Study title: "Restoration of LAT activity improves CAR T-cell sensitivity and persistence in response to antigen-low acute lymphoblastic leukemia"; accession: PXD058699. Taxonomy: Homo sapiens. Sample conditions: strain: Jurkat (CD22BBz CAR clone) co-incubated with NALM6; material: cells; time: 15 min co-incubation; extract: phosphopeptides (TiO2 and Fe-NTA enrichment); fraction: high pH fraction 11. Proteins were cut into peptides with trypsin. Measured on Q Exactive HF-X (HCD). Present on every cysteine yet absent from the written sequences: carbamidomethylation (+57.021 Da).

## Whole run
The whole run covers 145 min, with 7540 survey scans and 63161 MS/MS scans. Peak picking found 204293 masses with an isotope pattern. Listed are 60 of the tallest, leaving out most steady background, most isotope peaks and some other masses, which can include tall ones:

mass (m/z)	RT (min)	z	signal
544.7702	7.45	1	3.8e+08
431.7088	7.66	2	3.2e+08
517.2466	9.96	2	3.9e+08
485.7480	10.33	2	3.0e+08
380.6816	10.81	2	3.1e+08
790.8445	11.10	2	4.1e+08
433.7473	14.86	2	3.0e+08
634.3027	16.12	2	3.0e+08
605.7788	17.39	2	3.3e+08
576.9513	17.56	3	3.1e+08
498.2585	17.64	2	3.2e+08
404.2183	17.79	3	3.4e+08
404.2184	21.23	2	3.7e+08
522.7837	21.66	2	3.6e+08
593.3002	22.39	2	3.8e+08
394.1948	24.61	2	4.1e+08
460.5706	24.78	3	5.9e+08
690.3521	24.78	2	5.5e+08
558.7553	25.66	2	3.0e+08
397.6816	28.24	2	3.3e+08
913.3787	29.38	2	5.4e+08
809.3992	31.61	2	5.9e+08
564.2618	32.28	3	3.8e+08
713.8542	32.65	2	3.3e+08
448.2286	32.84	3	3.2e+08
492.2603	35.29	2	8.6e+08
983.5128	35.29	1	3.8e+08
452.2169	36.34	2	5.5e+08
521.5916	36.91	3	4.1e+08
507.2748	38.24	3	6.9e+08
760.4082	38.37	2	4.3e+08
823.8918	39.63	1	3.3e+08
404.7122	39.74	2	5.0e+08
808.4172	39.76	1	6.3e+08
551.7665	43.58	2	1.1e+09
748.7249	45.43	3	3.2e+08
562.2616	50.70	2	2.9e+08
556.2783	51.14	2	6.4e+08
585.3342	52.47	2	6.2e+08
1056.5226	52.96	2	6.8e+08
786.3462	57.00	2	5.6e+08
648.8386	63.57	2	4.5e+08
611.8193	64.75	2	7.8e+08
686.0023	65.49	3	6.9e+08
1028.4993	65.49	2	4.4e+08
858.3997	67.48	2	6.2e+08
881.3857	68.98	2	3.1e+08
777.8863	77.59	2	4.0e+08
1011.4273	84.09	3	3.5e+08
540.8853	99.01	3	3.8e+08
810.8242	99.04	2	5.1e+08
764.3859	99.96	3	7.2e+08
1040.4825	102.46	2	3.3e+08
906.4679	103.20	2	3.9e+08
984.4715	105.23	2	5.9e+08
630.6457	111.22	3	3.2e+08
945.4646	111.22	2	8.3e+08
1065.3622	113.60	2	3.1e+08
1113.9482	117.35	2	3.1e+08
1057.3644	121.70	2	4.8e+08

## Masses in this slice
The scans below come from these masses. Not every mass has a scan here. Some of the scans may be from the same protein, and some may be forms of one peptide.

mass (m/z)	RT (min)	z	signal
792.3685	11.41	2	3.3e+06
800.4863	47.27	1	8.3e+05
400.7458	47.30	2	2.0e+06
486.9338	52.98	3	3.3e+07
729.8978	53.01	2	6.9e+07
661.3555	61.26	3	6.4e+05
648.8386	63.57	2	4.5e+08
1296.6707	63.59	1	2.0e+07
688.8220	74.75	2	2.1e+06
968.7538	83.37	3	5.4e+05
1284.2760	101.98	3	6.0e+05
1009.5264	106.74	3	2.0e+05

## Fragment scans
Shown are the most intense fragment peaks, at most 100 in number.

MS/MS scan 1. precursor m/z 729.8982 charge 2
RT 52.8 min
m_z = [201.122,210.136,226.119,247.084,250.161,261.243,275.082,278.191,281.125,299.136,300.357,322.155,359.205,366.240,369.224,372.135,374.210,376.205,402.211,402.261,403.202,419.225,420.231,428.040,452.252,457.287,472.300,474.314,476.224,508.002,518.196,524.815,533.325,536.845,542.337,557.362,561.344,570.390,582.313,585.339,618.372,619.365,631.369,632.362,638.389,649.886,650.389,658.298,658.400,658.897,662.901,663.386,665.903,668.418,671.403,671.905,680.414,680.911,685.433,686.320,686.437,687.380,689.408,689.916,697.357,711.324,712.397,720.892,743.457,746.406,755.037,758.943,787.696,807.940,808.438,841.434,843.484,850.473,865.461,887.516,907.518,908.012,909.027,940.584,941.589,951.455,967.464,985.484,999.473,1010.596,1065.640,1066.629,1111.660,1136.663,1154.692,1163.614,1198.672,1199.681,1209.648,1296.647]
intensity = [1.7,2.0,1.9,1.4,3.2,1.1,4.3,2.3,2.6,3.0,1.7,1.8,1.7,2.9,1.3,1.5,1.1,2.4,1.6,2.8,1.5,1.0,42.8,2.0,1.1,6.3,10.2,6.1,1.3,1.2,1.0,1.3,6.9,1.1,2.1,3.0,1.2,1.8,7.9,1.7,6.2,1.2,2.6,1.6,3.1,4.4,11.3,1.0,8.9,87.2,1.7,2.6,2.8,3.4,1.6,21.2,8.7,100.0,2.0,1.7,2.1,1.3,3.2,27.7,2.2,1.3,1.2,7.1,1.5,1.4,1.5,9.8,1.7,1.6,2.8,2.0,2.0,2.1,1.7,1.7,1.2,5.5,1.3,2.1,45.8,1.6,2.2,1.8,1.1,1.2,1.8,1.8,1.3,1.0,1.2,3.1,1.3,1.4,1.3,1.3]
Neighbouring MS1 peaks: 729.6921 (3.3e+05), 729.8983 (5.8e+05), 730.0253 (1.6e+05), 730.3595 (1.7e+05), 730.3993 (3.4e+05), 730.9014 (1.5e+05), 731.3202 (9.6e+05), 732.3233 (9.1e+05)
Peaks accounted for: 474.31 is y4; 561.34 is y5; 618.37 is y6; 941.59 is y9; 1209.65 is y11; 1296.65 is y12; 250.16 is b2; 841.43 is b7; 985.48 is b9; 457.29 is y4-NH3; 1010.60 is y10-H3PO4; 1111.66 is y11-H3PO4; 1198.67 is y12-H3PO4; 420.23 is b4-H3PO4; 711.32 is b6-NH3; 743.46 is b7-H3PO4; 887.52 is b9-H3PO4; 967.46 is b9-H2O; 680.91 is parent-H3PO4²⁺; 720.89 is parent-H2O²⁺; 1199.68 is y12-H3PO4 isotope
Best match: R(+6)STS(ph)PIIGSPPVR(+6) (0.98)
Source protein: Protein PAT1 homolog 1 (PATL1, Q86TB9)

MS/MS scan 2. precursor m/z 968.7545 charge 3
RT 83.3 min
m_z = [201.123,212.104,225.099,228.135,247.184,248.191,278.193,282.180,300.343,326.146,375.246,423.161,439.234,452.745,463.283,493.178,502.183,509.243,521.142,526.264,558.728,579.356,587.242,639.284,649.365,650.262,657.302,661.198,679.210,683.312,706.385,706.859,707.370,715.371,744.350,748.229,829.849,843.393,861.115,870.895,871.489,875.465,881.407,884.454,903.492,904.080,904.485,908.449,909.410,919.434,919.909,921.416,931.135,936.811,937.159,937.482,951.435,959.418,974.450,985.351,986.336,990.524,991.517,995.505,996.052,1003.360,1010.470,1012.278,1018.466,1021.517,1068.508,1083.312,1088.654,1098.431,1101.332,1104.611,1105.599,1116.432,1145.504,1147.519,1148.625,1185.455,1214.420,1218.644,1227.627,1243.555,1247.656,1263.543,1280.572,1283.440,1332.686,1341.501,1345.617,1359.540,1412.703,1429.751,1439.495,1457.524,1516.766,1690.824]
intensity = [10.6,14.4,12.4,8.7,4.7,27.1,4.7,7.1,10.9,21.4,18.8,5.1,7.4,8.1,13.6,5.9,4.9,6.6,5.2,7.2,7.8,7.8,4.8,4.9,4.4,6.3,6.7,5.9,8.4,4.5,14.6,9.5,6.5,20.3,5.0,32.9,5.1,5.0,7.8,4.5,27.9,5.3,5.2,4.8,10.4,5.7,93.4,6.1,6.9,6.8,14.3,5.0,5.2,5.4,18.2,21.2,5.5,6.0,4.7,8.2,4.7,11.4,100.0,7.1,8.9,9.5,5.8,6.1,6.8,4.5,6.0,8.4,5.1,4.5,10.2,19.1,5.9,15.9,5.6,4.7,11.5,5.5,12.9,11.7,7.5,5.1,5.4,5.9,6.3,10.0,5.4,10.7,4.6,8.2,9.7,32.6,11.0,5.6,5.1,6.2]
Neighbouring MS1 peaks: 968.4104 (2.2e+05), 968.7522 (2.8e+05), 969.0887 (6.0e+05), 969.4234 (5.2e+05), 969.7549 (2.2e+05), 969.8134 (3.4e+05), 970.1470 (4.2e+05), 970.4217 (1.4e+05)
Peaks accounted for: 248.19 is y2; 463.28 is y4; 649.37 is y5; 706.39 is y6; 904.49 is y8; 452.75 is y8²⁺; 991.52 is y9; 1104.61 is y10; 1218.64 is y11; 1332.69 is y12; 1429.75 is y13; 715.37 is y13²⁺; 1516.77 is y14; 1690.82 is y16; 225.10 is b2; 521.14 is b4; 679.21 is b6; 1101.33 is b10; 1214.42 is b11; 1412.70 is y13-NH3; 706.86 is y13-NH3²⁺; 1021.52 is y20-NH3²⁺; 423.16 is b4-H3PO4; 661.20 is b6-H2O; 748.23 is b7-H3PO4; 1012.28 is b9-H2O; 1003.36 is b10-H3PO4; 1083.31 is b10-H2O; 502.18 is b10-H3PO4²⁺; 1116.43 is b11-H3PO4; 558.73 is b11-H3PO4²⁺; 1283.44 is b12-H2O; 201.12 is internal LS; 212.10 is internal PN; 228.14 is internal NL; 326.15 is internal PNN; 439.23 is internal PNNL; 526.26 is internal PNNLS; 657.30 is internal PTGWSQ
Best match: SHS(ph)ESAS(ph)PSALSSSPNNLSPTGWSQPK(+4) (0.80) / SHSES(ph)AS(ph)PSALSSSPNNLSPTGWSQPK(+4) (0.10) / SHS(ph)ES(ph)ASPSALSSSPNNLSPTGWSQPK(+4) (0.05)
Source protein: RAF proto-oncogene serine/threonine-protein kinase (RAF1, P04049)

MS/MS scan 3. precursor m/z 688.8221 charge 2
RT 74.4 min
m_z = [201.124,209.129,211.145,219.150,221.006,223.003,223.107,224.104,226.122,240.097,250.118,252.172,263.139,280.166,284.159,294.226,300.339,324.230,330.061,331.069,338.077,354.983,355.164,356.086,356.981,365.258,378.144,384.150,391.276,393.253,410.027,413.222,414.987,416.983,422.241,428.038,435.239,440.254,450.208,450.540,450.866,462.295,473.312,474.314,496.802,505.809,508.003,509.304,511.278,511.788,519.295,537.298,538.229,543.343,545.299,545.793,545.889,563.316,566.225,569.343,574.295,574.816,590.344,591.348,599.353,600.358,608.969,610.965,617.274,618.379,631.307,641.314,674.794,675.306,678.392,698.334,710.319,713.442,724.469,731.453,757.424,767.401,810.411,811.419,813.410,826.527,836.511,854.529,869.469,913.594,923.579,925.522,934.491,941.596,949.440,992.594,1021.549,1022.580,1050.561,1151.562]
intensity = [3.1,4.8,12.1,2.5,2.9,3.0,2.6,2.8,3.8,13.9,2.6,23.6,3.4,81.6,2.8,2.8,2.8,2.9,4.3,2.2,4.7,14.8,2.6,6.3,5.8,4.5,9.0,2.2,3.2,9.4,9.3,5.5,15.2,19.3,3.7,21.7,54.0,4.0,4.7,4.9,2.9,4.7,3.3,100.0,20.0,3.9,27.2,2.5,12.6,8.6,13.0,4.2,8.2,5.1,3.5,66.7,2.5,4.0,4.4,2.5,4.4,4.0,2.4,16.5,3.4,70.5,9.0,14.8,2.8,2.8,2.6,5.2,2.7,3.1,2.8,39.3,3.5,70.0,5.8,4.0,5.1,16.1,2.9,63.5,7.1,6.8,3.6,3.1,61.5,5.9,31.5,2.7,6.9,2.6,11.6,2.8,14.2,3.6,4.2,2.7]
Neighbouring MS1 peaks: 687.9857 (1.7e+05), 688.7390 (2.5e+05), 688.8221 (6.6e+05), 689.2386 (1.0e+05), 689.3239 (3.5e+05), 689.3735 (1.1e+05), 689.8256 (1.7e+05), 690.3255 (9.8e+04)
Peaks accounted for: 474.31 is y4; 641.31 is y5; 698.33 is y6; 811.42 is y7; 1021.55 is y9; 511.28 is y9²⁺; 356.09 is b3; 566.23 is b5; 600.36 is y6-H3PO4; 713.44 is y7-H3PO4; 826.53 is y8-H3PO4; 923.58 is y9-H3PO4; 462.30 is y9-H3PO4²⁺; 545.79 is y10-H3PO4²⁺; 338.08 is b3-H2O; 355.16 is b4-H3PO4; 538.23 is a5; 211.15 is internal PI; 324.23 is internal PII; 378.14 is internal S(ph)PI
Best match: STS(ph)PIIGS(ph)PPVR(+6) (0.55) / S(ph)TSPIIGS(ph)PPVR(+6) (0.40) / ST(ph)SPIIGS(ph)PPVR(+6) (0.05)
Source protein: Protein PAT1 homolog 1 (PATL1, Q86TB9)

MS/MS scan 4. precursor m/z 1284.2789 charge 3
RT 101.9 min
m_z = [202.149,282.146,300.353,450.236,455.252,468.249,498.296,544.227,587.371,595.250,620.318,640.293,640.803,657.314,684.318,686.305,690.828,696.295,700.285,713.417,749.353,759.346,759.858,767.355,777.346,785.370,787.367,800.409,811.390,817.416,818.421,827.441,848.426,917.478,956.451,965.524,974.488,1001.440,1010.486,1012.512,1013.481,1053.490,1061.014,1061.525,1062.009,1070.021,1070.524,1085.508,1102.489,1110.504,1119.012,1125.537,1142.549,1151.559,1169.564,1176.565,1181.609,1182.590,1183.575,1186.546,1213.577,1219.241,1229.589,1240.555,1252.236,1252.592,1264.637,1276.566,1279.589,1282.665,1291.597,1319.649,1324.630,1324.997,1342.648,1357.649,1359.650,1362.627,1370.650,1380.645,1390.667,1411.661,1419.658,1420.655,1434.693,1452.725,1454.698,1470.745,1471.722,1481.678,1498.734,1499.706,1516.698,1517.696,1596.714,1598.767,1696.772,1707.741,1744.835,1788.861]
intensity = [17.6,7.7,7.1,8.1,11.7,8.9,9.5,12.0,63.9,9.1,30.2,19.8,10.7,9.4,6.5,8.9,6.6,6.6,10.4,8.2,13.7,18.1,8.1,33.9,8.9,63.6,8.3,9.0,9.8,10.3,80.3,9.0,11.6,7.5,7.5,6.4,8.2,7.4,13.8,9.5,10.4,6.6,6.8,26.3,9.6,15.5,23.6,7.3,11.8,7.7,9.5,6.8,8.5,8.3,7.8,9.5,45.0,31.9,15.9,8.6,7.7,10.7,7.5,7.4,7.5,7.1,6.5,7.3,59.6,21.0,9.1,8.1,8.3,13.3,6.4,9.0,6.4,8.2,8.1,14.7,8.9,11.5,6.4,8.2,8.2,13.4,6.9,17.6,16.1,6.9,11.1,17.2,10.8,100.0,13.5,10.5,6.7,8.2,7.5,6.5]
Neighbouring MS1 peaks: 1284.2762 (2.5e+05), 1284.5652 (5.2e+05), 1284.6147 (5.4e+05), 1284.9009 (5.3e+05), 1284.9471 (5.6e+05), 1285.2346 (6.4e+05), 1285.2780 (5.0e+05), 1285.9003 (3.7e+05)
Peaks accounted for: 587.37 is y5; 811.39 is y7; 1010.49 is y9; 1279.59 is y12; 640.29 is y12²⁺; 1380.65 is y13; 690.83 is y13²⁺; 1596.71 is y15; 1434.69 is y27²⁺; 686.31 is b7; 785.37 is b8; 1169.56 is b12; 1282.67 is b13; 1470.75 is b15; 713.42 is y7-H3PO4; 1181.61 is y12-H3PO4; 1362.63 is y13-H2O; 1498.73 is y15-H3PO4; 1707.74 is y16-NH3; 1276.57 is y24-NH3²⁺; 767.36 is b8-H2O; 1151.56 is b12-H2O; 1264.64 is b13-H2O; 1452.73 is b15-H2O; 282.15 is internal PPS; 468.25 is internal PPSSV; 498.30 is internal PTSVI; 544.23 is internal PSTEE; 657.31 is internal PSTEEI
Best match: TDTPPSSVPTSVISTPSTEEIQSETPGDAQGS(ph)PPELK(+4) (0.90)
Source protein: Chromatin assembly factor 1 subunit B (CHAF1B, Q13112)

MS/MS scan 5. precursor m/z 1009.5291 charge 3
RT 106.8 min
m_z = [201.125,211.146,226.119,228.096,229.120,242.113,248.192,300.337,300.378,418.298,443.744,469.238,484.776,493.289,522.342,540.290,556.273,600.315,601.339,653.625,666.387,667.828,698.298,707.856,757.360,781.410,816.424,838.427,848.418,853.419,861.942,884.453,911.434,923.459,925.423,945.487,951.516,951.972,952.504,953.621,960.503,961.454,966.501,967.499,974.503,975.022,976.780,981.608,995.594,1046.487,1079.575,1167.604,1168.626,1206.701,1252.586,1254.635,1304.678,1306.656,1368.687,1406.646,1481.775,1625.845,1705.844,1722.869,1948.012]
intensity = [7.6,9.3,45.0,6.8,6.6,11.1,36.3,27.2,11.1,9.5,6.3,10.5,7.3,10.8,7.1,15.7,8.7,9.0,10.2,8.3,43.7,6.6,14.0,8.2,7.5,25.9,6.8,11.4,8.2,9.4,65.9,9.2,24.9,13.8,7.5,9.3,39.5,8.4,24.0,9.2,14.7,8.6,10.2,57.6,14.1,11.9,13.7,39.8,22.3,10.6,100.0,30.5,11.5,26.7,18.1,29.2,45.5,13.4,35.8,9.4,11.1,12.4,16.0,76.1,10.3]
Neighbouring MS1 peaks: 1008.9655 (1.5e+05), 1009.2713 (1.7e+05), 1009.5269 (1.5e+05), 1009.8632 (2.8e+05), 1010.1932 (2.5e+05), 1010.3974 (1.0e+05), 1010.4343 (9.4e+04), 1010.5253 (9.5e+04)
Peaks accounted for: 522.34 is y4; 666.39 is y6; 781.41 is y7; 967.50 is y8; 1167.60 is y10; 1254.64 is y11; 1368.69 is y12; 1481.78 is y13; 1625.85 is y15; 1722.87 is y16; 861.94 is y16²⁺; 1948.01 is y18; 974.50 is y18²⁺; 838.43 is b7; 951.52 is b8; 1079.58 is b9; 540.29 is b9²⁺; 1304.68 is b11; 1705.84 is y16-NH3; 853.42 is y16-NH3²⁺; 981.61 is b9-H3PO4; 1206.70 is b11-H3PO4; 201.13 is internal SL; 226.12 is internal QP; 229.12 is internal EV; 242.11 is internal PGS; 469.24 is internal PGSLN; 556.27 is internal PGSLNS
Best match: AVQT(ph)R(+6)PVLQPQPGSLNSSIWDGSEVLR(+6) (0.99)
Source protein: Protein PAT1 homolog 1 (PATL1, Q86TB9)

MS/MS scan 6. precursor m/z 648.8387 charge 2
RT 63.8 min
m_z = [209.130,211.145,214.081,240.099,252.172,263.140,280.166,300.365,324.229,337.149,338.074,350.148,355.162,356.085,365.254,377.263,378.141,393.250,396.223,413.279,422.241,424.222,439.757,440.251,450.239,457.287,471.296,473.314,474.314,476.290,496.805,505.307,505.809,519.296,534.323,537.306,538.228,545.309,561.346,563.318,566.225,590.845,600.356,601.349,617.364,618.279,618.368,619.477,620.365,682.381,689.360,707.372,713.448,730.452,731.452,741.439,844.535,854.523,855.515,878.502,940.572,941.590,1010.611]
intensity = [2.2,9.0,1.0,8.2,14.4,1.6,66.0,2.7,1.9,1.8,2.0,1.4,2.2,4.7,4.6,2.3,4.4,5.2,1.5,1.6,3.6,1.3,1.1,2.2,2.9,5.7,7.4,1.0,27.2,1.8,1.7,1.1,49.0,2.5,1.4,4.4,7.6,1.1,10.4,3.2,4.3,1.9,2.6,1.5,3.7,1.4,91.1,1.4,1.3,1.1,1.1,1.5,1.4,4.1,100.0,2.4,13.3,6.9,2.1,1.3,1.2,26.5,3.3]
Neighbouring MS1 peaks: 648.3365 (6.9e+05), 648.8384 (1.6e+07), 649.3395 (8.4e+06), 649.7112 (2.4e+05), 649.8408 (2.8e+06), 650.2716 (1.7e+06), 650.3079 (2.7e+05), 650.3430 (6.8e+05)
Compared with scan 1, the neutral mass is about 162.12 Da lighter. Recurring here: that scan's y4, y5, y6 and y9.
Peaks accounted for: 377.26 is y3; 474.31 is y4; 561.35 is y5; 618.37 is y6; 731.45 is y7; 844.54 is y8; 941.59 is y9; 471.30 is y9²⁺; 356.09 is b3; 566.23 is b5; 457.29 is y4-NH3; 600.36 is y6-H2O; 713.45 is y7-H2O; 1010.61 is y10-H3PO4; 505.81 is y10-H3PO4²⁺; 338.07 is b3-H2O; 355.16 is b4-H3PO4; 538.23 is a5; 211.15 is internal PI; 324.23 is internal PII; 378.14 is internal S(ph)PI
Best match: STS(ph)PIIGSPPVR(+6) (0.95)
Source protein: Protein PAT1 homolog 1 (PATL1, Q86TB9)

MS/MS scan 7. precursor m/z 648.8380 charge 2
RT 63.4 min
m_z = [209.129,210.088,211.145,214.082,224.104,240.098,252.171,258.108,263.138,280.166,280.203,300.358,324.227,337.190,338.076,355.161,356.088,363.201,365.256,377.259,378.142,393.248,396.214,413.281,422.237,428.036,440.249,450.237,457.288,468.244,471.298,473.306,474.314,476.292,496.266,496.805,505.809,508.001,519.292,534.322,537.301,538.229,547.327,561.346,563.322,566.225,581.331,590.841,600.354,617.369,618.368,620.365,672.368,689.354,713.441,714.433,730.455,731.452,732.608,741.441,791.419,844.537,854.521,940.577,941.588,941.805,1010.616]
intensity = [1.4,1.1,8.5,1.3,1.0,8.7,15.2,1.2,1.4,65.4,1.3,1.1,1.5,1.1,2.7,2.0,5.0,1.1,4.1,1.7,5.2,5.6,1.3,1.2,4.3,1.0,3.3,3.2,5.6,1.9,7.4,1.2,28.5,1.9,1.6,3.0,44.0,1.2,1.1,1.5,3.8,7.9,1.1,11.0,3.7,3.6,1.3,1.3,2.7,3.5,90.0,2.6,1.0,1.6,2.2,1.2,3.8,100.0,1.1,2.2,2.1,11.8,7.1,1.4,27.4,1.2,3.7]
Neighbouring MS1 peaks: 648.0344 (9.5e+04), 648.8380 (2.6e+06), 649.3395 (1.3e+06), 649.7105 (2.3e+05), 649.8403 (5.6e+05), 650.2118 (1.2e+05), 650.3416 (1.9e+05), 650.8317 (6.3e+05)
The same precursor as scan 6 and at about the same time. The peaks in common include that scan's y3, y4, y5, y6, y7, y8, y9 and y9²⁺.
Peaks accounted for: 377.26 is y3; 474.31 is y4; 561.35 is y5; 618.37 is y6; 731.45 is y7; 844.54 is y8; 941.59 is y9; 471.30 is y9²⁺; 356.09 is b3; 566.23 is b5; 457.29 is y4-NH3; 600.35 is y6-H2O; 713.44 is y7-H2O; 1010.62 is y10-H3PO4; 505.81 is y10-H3PO4²⁺; 258.11 is b3-H3PO4; 338.08 is b3-H2O; 355.16 is b4-H3PO4; 468.24 is b5-H3PO4; 581.33 is b6-H3PO4; 538.23 is a5; 211.15 is internal PI; 324.23 is internal PII; 378.14 is internal S(ph)PI
Best match: STS(ph)PIIGSPPVR(+6) (0.95)
Source protein: Protein PAT1 homolog 1 (PATL1, Q86TB9)

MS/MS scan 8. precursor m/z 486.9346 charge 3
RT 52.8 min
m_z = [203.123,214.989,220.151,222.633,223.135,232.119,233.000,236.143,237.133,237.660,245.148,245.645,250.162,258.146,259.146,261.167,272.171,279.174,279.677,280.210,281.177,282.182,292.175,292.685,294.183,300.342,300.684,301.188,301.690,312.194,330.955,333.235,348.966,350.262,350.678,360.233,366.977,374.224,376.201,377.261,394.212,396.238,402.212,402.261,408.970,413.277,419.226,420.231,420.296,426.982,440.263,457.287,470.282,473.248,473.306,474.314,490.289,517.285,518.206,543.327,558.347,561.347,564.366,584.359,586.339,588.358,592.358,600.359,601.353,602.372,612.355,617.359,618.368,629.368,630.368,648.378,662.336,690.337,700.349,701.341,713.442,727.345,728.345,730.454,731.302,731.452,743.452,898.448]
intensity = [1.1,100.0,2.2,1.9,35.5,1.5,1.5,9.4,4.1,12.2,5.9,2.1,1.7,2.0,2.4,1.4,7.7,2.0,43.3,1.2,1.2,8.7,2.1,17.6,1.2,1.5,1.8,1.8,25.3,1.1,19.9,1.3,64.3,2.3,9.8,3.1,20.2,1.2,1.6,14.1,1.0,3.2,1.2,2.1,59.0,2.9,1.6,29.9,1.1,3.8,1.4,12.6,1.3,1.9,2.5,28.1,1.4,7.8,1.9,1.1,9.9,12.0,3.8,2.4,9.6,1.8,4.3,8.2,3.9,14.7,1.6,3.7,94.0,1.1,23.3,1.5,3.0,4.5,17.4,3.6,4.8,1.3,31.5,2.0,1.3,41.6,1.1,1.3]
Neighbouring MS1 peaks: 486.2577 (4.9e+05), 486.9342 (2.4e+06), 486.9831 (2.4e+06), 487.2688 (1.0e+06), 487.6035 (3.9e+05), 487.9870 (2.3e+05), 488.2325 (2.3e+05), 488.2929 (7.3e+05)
Same neutral mass as scan 1, in a different charge state and at about the same time. Shared peaks include scan 1's b2, y4, y5 and y6.
Peaks accounted for: 280.21 is y2; 377.26 is y3; 474.31 is y4; 237.66 is y4²⁺; 561.35 is y5; 281.18 is y5²⁺; 618.37 is y6; 731.45 is y7; 250.16 is b2; 518.21 is b4; 728.35 is b6; 898.45 is b8; 360.23 is y3-NH3; 457.29 is y4-NH3; 272.17 is y5-H2O²⁺; 600.36 is y6-H2O; 300.68 is y6-H2O²⁺; 713.44 is y7-H2O; 420.23 is b4-H3PO4; 517.29 is b5-H3PO4; 259.15 is b5-H3PO4²⁺; 630.37 is b6-H3PO4; 743.45 is b7-H3PO4; 700.35 is a6; 258.15 is internal IGS; 294.18 is internal PPV
Best match: R(+6)STS(ph)PIIGSPPVR(+6) (0.75) / R(+6)ST(ph)SPIIGSPPVR(+6) (0.20) / R(+6)S(ph)TSPIIGSPPVR(+6) (0.05)
Source protein: Protein PAT1 homolog 1 (PATL1, Q86TB9)

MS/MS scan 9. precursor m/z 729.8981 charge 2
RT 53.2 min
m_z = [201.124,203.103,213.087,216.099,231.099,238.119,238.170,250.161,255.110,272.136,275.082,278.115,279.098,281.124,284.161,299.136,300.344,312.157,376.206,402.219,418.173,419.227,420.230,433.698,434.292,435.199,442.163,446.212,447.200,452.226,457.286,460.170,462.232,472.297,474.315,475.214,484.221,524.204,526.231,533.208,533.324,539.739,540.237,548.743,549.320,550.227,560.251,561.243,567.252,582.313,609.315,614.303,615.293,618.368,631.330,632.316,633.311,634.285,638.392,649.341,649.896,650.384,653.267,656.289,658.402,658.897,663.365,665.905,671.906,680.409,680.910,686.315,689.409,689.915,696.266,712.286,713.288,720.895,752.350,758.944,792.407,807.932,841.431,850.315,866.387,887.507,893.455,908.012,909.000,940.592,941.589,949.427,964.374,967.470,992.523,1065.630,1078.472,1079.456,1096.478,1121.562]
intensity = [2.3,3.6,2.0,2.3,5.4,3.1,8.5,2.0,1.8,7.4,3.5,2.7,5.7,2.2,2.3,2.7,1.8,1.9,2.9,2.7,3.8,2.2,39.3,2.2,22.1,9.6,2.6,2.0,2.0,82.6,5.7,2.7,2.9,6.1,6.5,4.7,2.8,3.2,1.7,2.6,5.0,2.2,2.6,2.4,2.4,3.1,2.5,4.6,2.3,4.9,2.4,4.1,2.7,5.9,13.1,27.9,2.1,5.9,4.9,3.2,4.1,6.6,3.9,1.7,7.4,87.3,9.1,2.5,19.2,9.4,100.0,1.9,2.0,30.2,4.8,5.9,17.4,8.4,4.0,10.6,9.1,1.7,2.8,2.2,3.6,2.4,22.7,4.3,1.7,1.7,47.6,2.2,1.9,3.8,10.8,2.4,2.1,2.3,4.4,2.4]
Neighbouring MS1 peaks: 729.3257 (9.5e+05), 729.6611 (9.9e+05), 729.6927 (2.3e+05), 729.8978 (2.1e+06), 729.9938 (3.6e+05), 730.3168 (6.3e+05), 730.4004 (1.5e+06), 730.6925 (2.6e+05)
Peaks accounted for: 474.32 is y4; 618.37 is y6; 941.59 is y9; 250.16 is b2; 841.43 is b7; 457.29 is y4-NH3; 420.23 is b4-H3PO4; 887.51 is b9-H3PO4; 967.47 is b9-H2O; 680.91 is parent-H3PO4²⁺; 720.90 is parent-H2O²⁺
Best match: R(+6)STS(ph)PIIGSPPVR(+6) (0.35)
Source protein: Protein PAT1 homolog 1 (PATL1, Q86TB9), if the peptide is right

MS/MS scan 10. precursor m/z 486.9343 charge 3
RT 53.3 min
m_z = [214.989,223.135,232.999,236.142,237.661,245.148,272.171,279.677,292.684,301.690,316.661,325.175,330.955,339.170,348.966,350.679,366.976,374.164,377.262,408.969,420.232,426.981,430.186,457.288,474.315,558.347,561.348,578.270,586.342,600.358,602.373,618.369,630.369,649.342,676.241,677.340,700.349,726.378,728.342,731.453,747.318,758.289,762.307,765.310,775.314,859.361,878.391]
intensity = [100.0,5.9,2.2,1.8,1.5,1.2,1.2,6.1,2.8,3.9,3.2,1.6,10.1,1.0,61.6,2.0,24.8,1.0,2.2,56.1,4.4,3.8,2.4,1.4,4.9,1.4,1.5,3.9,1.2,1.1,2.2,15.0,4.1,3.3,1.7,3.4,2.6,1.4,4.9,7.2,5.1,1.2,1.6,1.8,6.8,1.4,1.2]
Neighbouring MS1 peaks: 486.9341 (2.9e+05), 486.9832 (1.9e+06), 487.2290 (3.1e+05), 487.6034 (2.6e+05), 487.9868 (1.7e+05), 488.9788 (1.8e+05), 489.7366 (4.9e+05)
Same neutral mass as scan 1, in a different charge state and at about the same time. Shared peaks include that scan's y4, y5 and y6.
Peaks accounted for: 377.26 is y3; 474.32 is y4; 237.66 is y4²⁺; 561.35 is y5; 618.37 is y6; 731.45 is y7; 728.34 is b6; 457.29 is y4-NH3; 272.17 is y5-H2O²⁺; 600.36 is y6-H2O; 420.23 is b4-H3PO4; 630.37 is b6-H3PO4; 700.35 is a6
Best match: R(+6)STS(ph)PIIGSPPVR(+6) (0.70) / R(+6)ST(ph)SPIIGSPPVR(+6) (0.10) / R(+6)S(ph)TSPIIGSPPVR(+6) (0.10)
Source protein: Protein PAT1 homolog 1 (PATL1, Q86TB9)

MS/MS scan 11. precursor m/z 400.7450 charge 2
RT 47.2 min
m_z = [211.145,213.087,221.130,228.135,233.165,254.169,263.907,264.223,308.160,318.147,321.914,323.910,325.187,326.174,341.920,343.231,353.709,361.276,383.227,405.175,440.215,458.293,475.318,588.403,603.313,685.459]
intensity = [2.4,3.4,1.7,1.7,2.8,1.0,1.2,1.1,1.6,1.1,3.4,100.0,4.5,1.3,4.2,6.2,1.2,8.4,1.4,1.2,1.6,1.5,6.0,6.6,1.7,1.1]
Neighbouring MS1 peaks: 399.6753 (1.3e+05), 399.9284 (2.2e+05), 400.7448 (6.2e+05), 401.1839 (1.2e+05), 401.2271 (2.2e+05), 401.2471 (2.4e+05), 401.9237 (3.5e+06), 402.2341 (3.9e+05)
Peaks accounted for: 264.22 is y2; 361.28 is y3; 475.32 is y4; 588.40 is y5; 685.46 is y6; 343.23 is y6²⁺; 213.09 is b2; 326.17 is b3; 440.22 is b4; 458.29 is y4-NH3; 308.16 is b3-H2O; 325.19 is internal PLN
Best match: DPLNPIK(+4) (0.99)
Source protein: Inorganic pyrophosphatase (PPA1, Q15181)

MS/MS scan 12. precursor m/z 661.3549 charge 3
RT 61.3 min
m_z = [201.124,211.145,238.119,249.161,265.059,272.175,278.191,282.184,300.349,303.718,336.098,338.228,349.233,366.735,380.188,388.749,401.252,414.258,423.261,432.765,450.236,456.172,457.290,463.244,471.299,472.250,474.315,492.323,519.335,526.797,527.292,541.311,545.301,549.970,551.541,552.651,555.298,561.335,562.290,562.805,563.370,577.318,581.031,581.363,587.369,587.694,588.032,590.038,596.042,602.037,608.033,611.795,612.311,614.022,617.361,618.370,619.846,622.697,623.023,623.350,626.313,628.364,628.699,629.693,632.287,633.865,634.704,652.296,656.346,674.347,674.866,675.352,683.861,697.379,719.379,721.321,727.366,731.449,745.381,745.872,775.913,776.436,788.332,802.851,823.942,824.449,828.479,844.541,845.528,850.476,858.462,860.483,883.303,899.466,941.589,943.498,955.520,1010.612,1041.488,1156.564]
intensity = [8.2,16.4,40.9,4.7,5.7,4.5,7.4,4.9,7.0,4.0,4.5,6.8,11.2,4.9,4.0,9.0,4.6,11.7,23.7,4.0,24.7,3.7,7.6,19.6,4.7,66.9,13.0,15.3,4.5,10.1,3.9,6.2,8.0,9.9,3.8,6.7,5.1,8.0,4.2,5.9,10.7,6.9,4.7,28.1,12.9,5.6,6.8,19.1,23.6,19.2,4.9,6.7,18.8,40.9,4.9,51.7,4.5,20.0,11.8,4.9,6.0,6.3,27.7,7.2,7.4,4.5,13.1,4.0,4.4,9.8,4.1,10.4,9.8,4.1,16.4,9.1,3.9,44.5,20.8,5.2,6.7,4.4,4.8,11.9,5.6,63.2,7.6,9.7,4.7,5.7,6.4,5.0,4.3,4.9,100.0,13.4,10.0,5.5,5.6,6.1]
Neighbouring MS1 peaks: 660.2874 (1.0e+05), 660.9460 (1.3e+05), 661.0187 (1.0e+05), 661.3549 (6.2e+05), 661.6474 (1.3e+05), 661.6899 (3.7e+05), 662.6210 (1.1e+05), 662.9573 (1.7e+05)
Relative to scan 1, this peptide measures about 523.26 Da heavier. The peaks in common include that scan's y4, y5, y6 and y9.
Peaks accounted for: 474.32 is y4; 561.34 is y5; 618.37 is y6; 731.45 is y7; 844.54 is y8; 941.59 is y9; 471.30 is y9²⁺; 899.47 is y15²⁺; 282.18 is b3; 303.72 is b5²⁺; 1041.49 is b8; 626.31 is b10²⁺; 457.29 is y4-NH3; 272.18 is y5-H2O²⁺; 414.26 is y8-NH3²⁺; 1010.61 is y10-H3PO4; 850.48 is y15-H3PO4²⁺; 338.23 is b6-H3PO4²⁺; 388.75 is b7-H3PO4²⁺; 943.50 is b8-H3PO4; 472.25 is b8-H3PO4²⁺; 577.32 is b10-H3PO4²⁺; 633.87 is b11-H3PO4²⁺; 674.35 is b11-NH3²⁺; 745.87 is b13-H2O²⁺; 628.70 is parent-H3PO4³⁺
Best match: ALPR(+6)R(+6)S(ph)TS(ph)PIIGSPPVR(+6) (0.85) / ALPR(+6)R(+6)ST(ph)S(ph)PIIGSPPVR(+6) (0.10)
Source protein: Protein PAT1 homolog 1 (PATL1, Q86TB9)

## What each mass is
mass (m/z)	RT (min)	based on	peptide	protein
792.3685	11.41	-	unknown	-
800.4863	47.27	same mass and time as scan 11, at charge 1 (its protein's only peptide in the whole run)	DPLNPIK(+4)	PPA1 (rests on one peptide)
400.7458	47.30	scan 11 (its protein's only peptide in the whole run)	DPLNPIK(+4)	PPA1 (rests on one peptide)
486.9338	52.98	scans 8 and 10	R(+6)STS(ph)PIIGSPPVR(+6) (site uncertain)	PATL1
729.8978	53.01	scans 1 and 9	R(+6)STS(ph)PIIGSPPVR(+6)	PATL1
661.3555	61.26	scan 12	ALPR(+6)R(+6)S(ph)TS(ph)PIIGSPPVR(+6) (site uncertain)	PATL1
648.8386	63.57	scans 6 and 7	STS(ph)PIIGSPPVR(+6)	PATL1
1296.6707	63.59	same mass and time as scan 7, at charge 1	STS(ph)PIIGSPPVR(+6)	PATL1
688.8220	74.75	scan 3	STS(ph)PIIGS(ph)PPVR(+6) (site uncertain)	PATL1
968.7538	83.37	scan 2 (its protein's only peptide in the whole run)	SHS(ph)ESAS(ph)PSALSSSPNNLSPTGWSQPK(+4) (site uncertain)	RAF1 (rests on one peptide)
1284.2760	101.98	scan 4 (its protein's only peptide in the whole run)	TDTPPSSVPTSVISTPSTEEIQSETPGDAQGS(ph)PPELK(+4)	CHAF1B (rests on one peptide)
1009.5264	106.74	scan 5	AVQT(ph)R(+6)PVLQPQPGSLNSSIWDGSEVLR(+6)	PATL1

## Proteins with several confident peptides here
- Scans 1, 3, 5, 6, 7, 8, 10 and 12: 4 peptides of Protein PAT1 homolog 1 (PATL1, Q86TB9). These scans cover residues 107-133 and 172-188 of its 770 residues. Scan 9 may belong here too.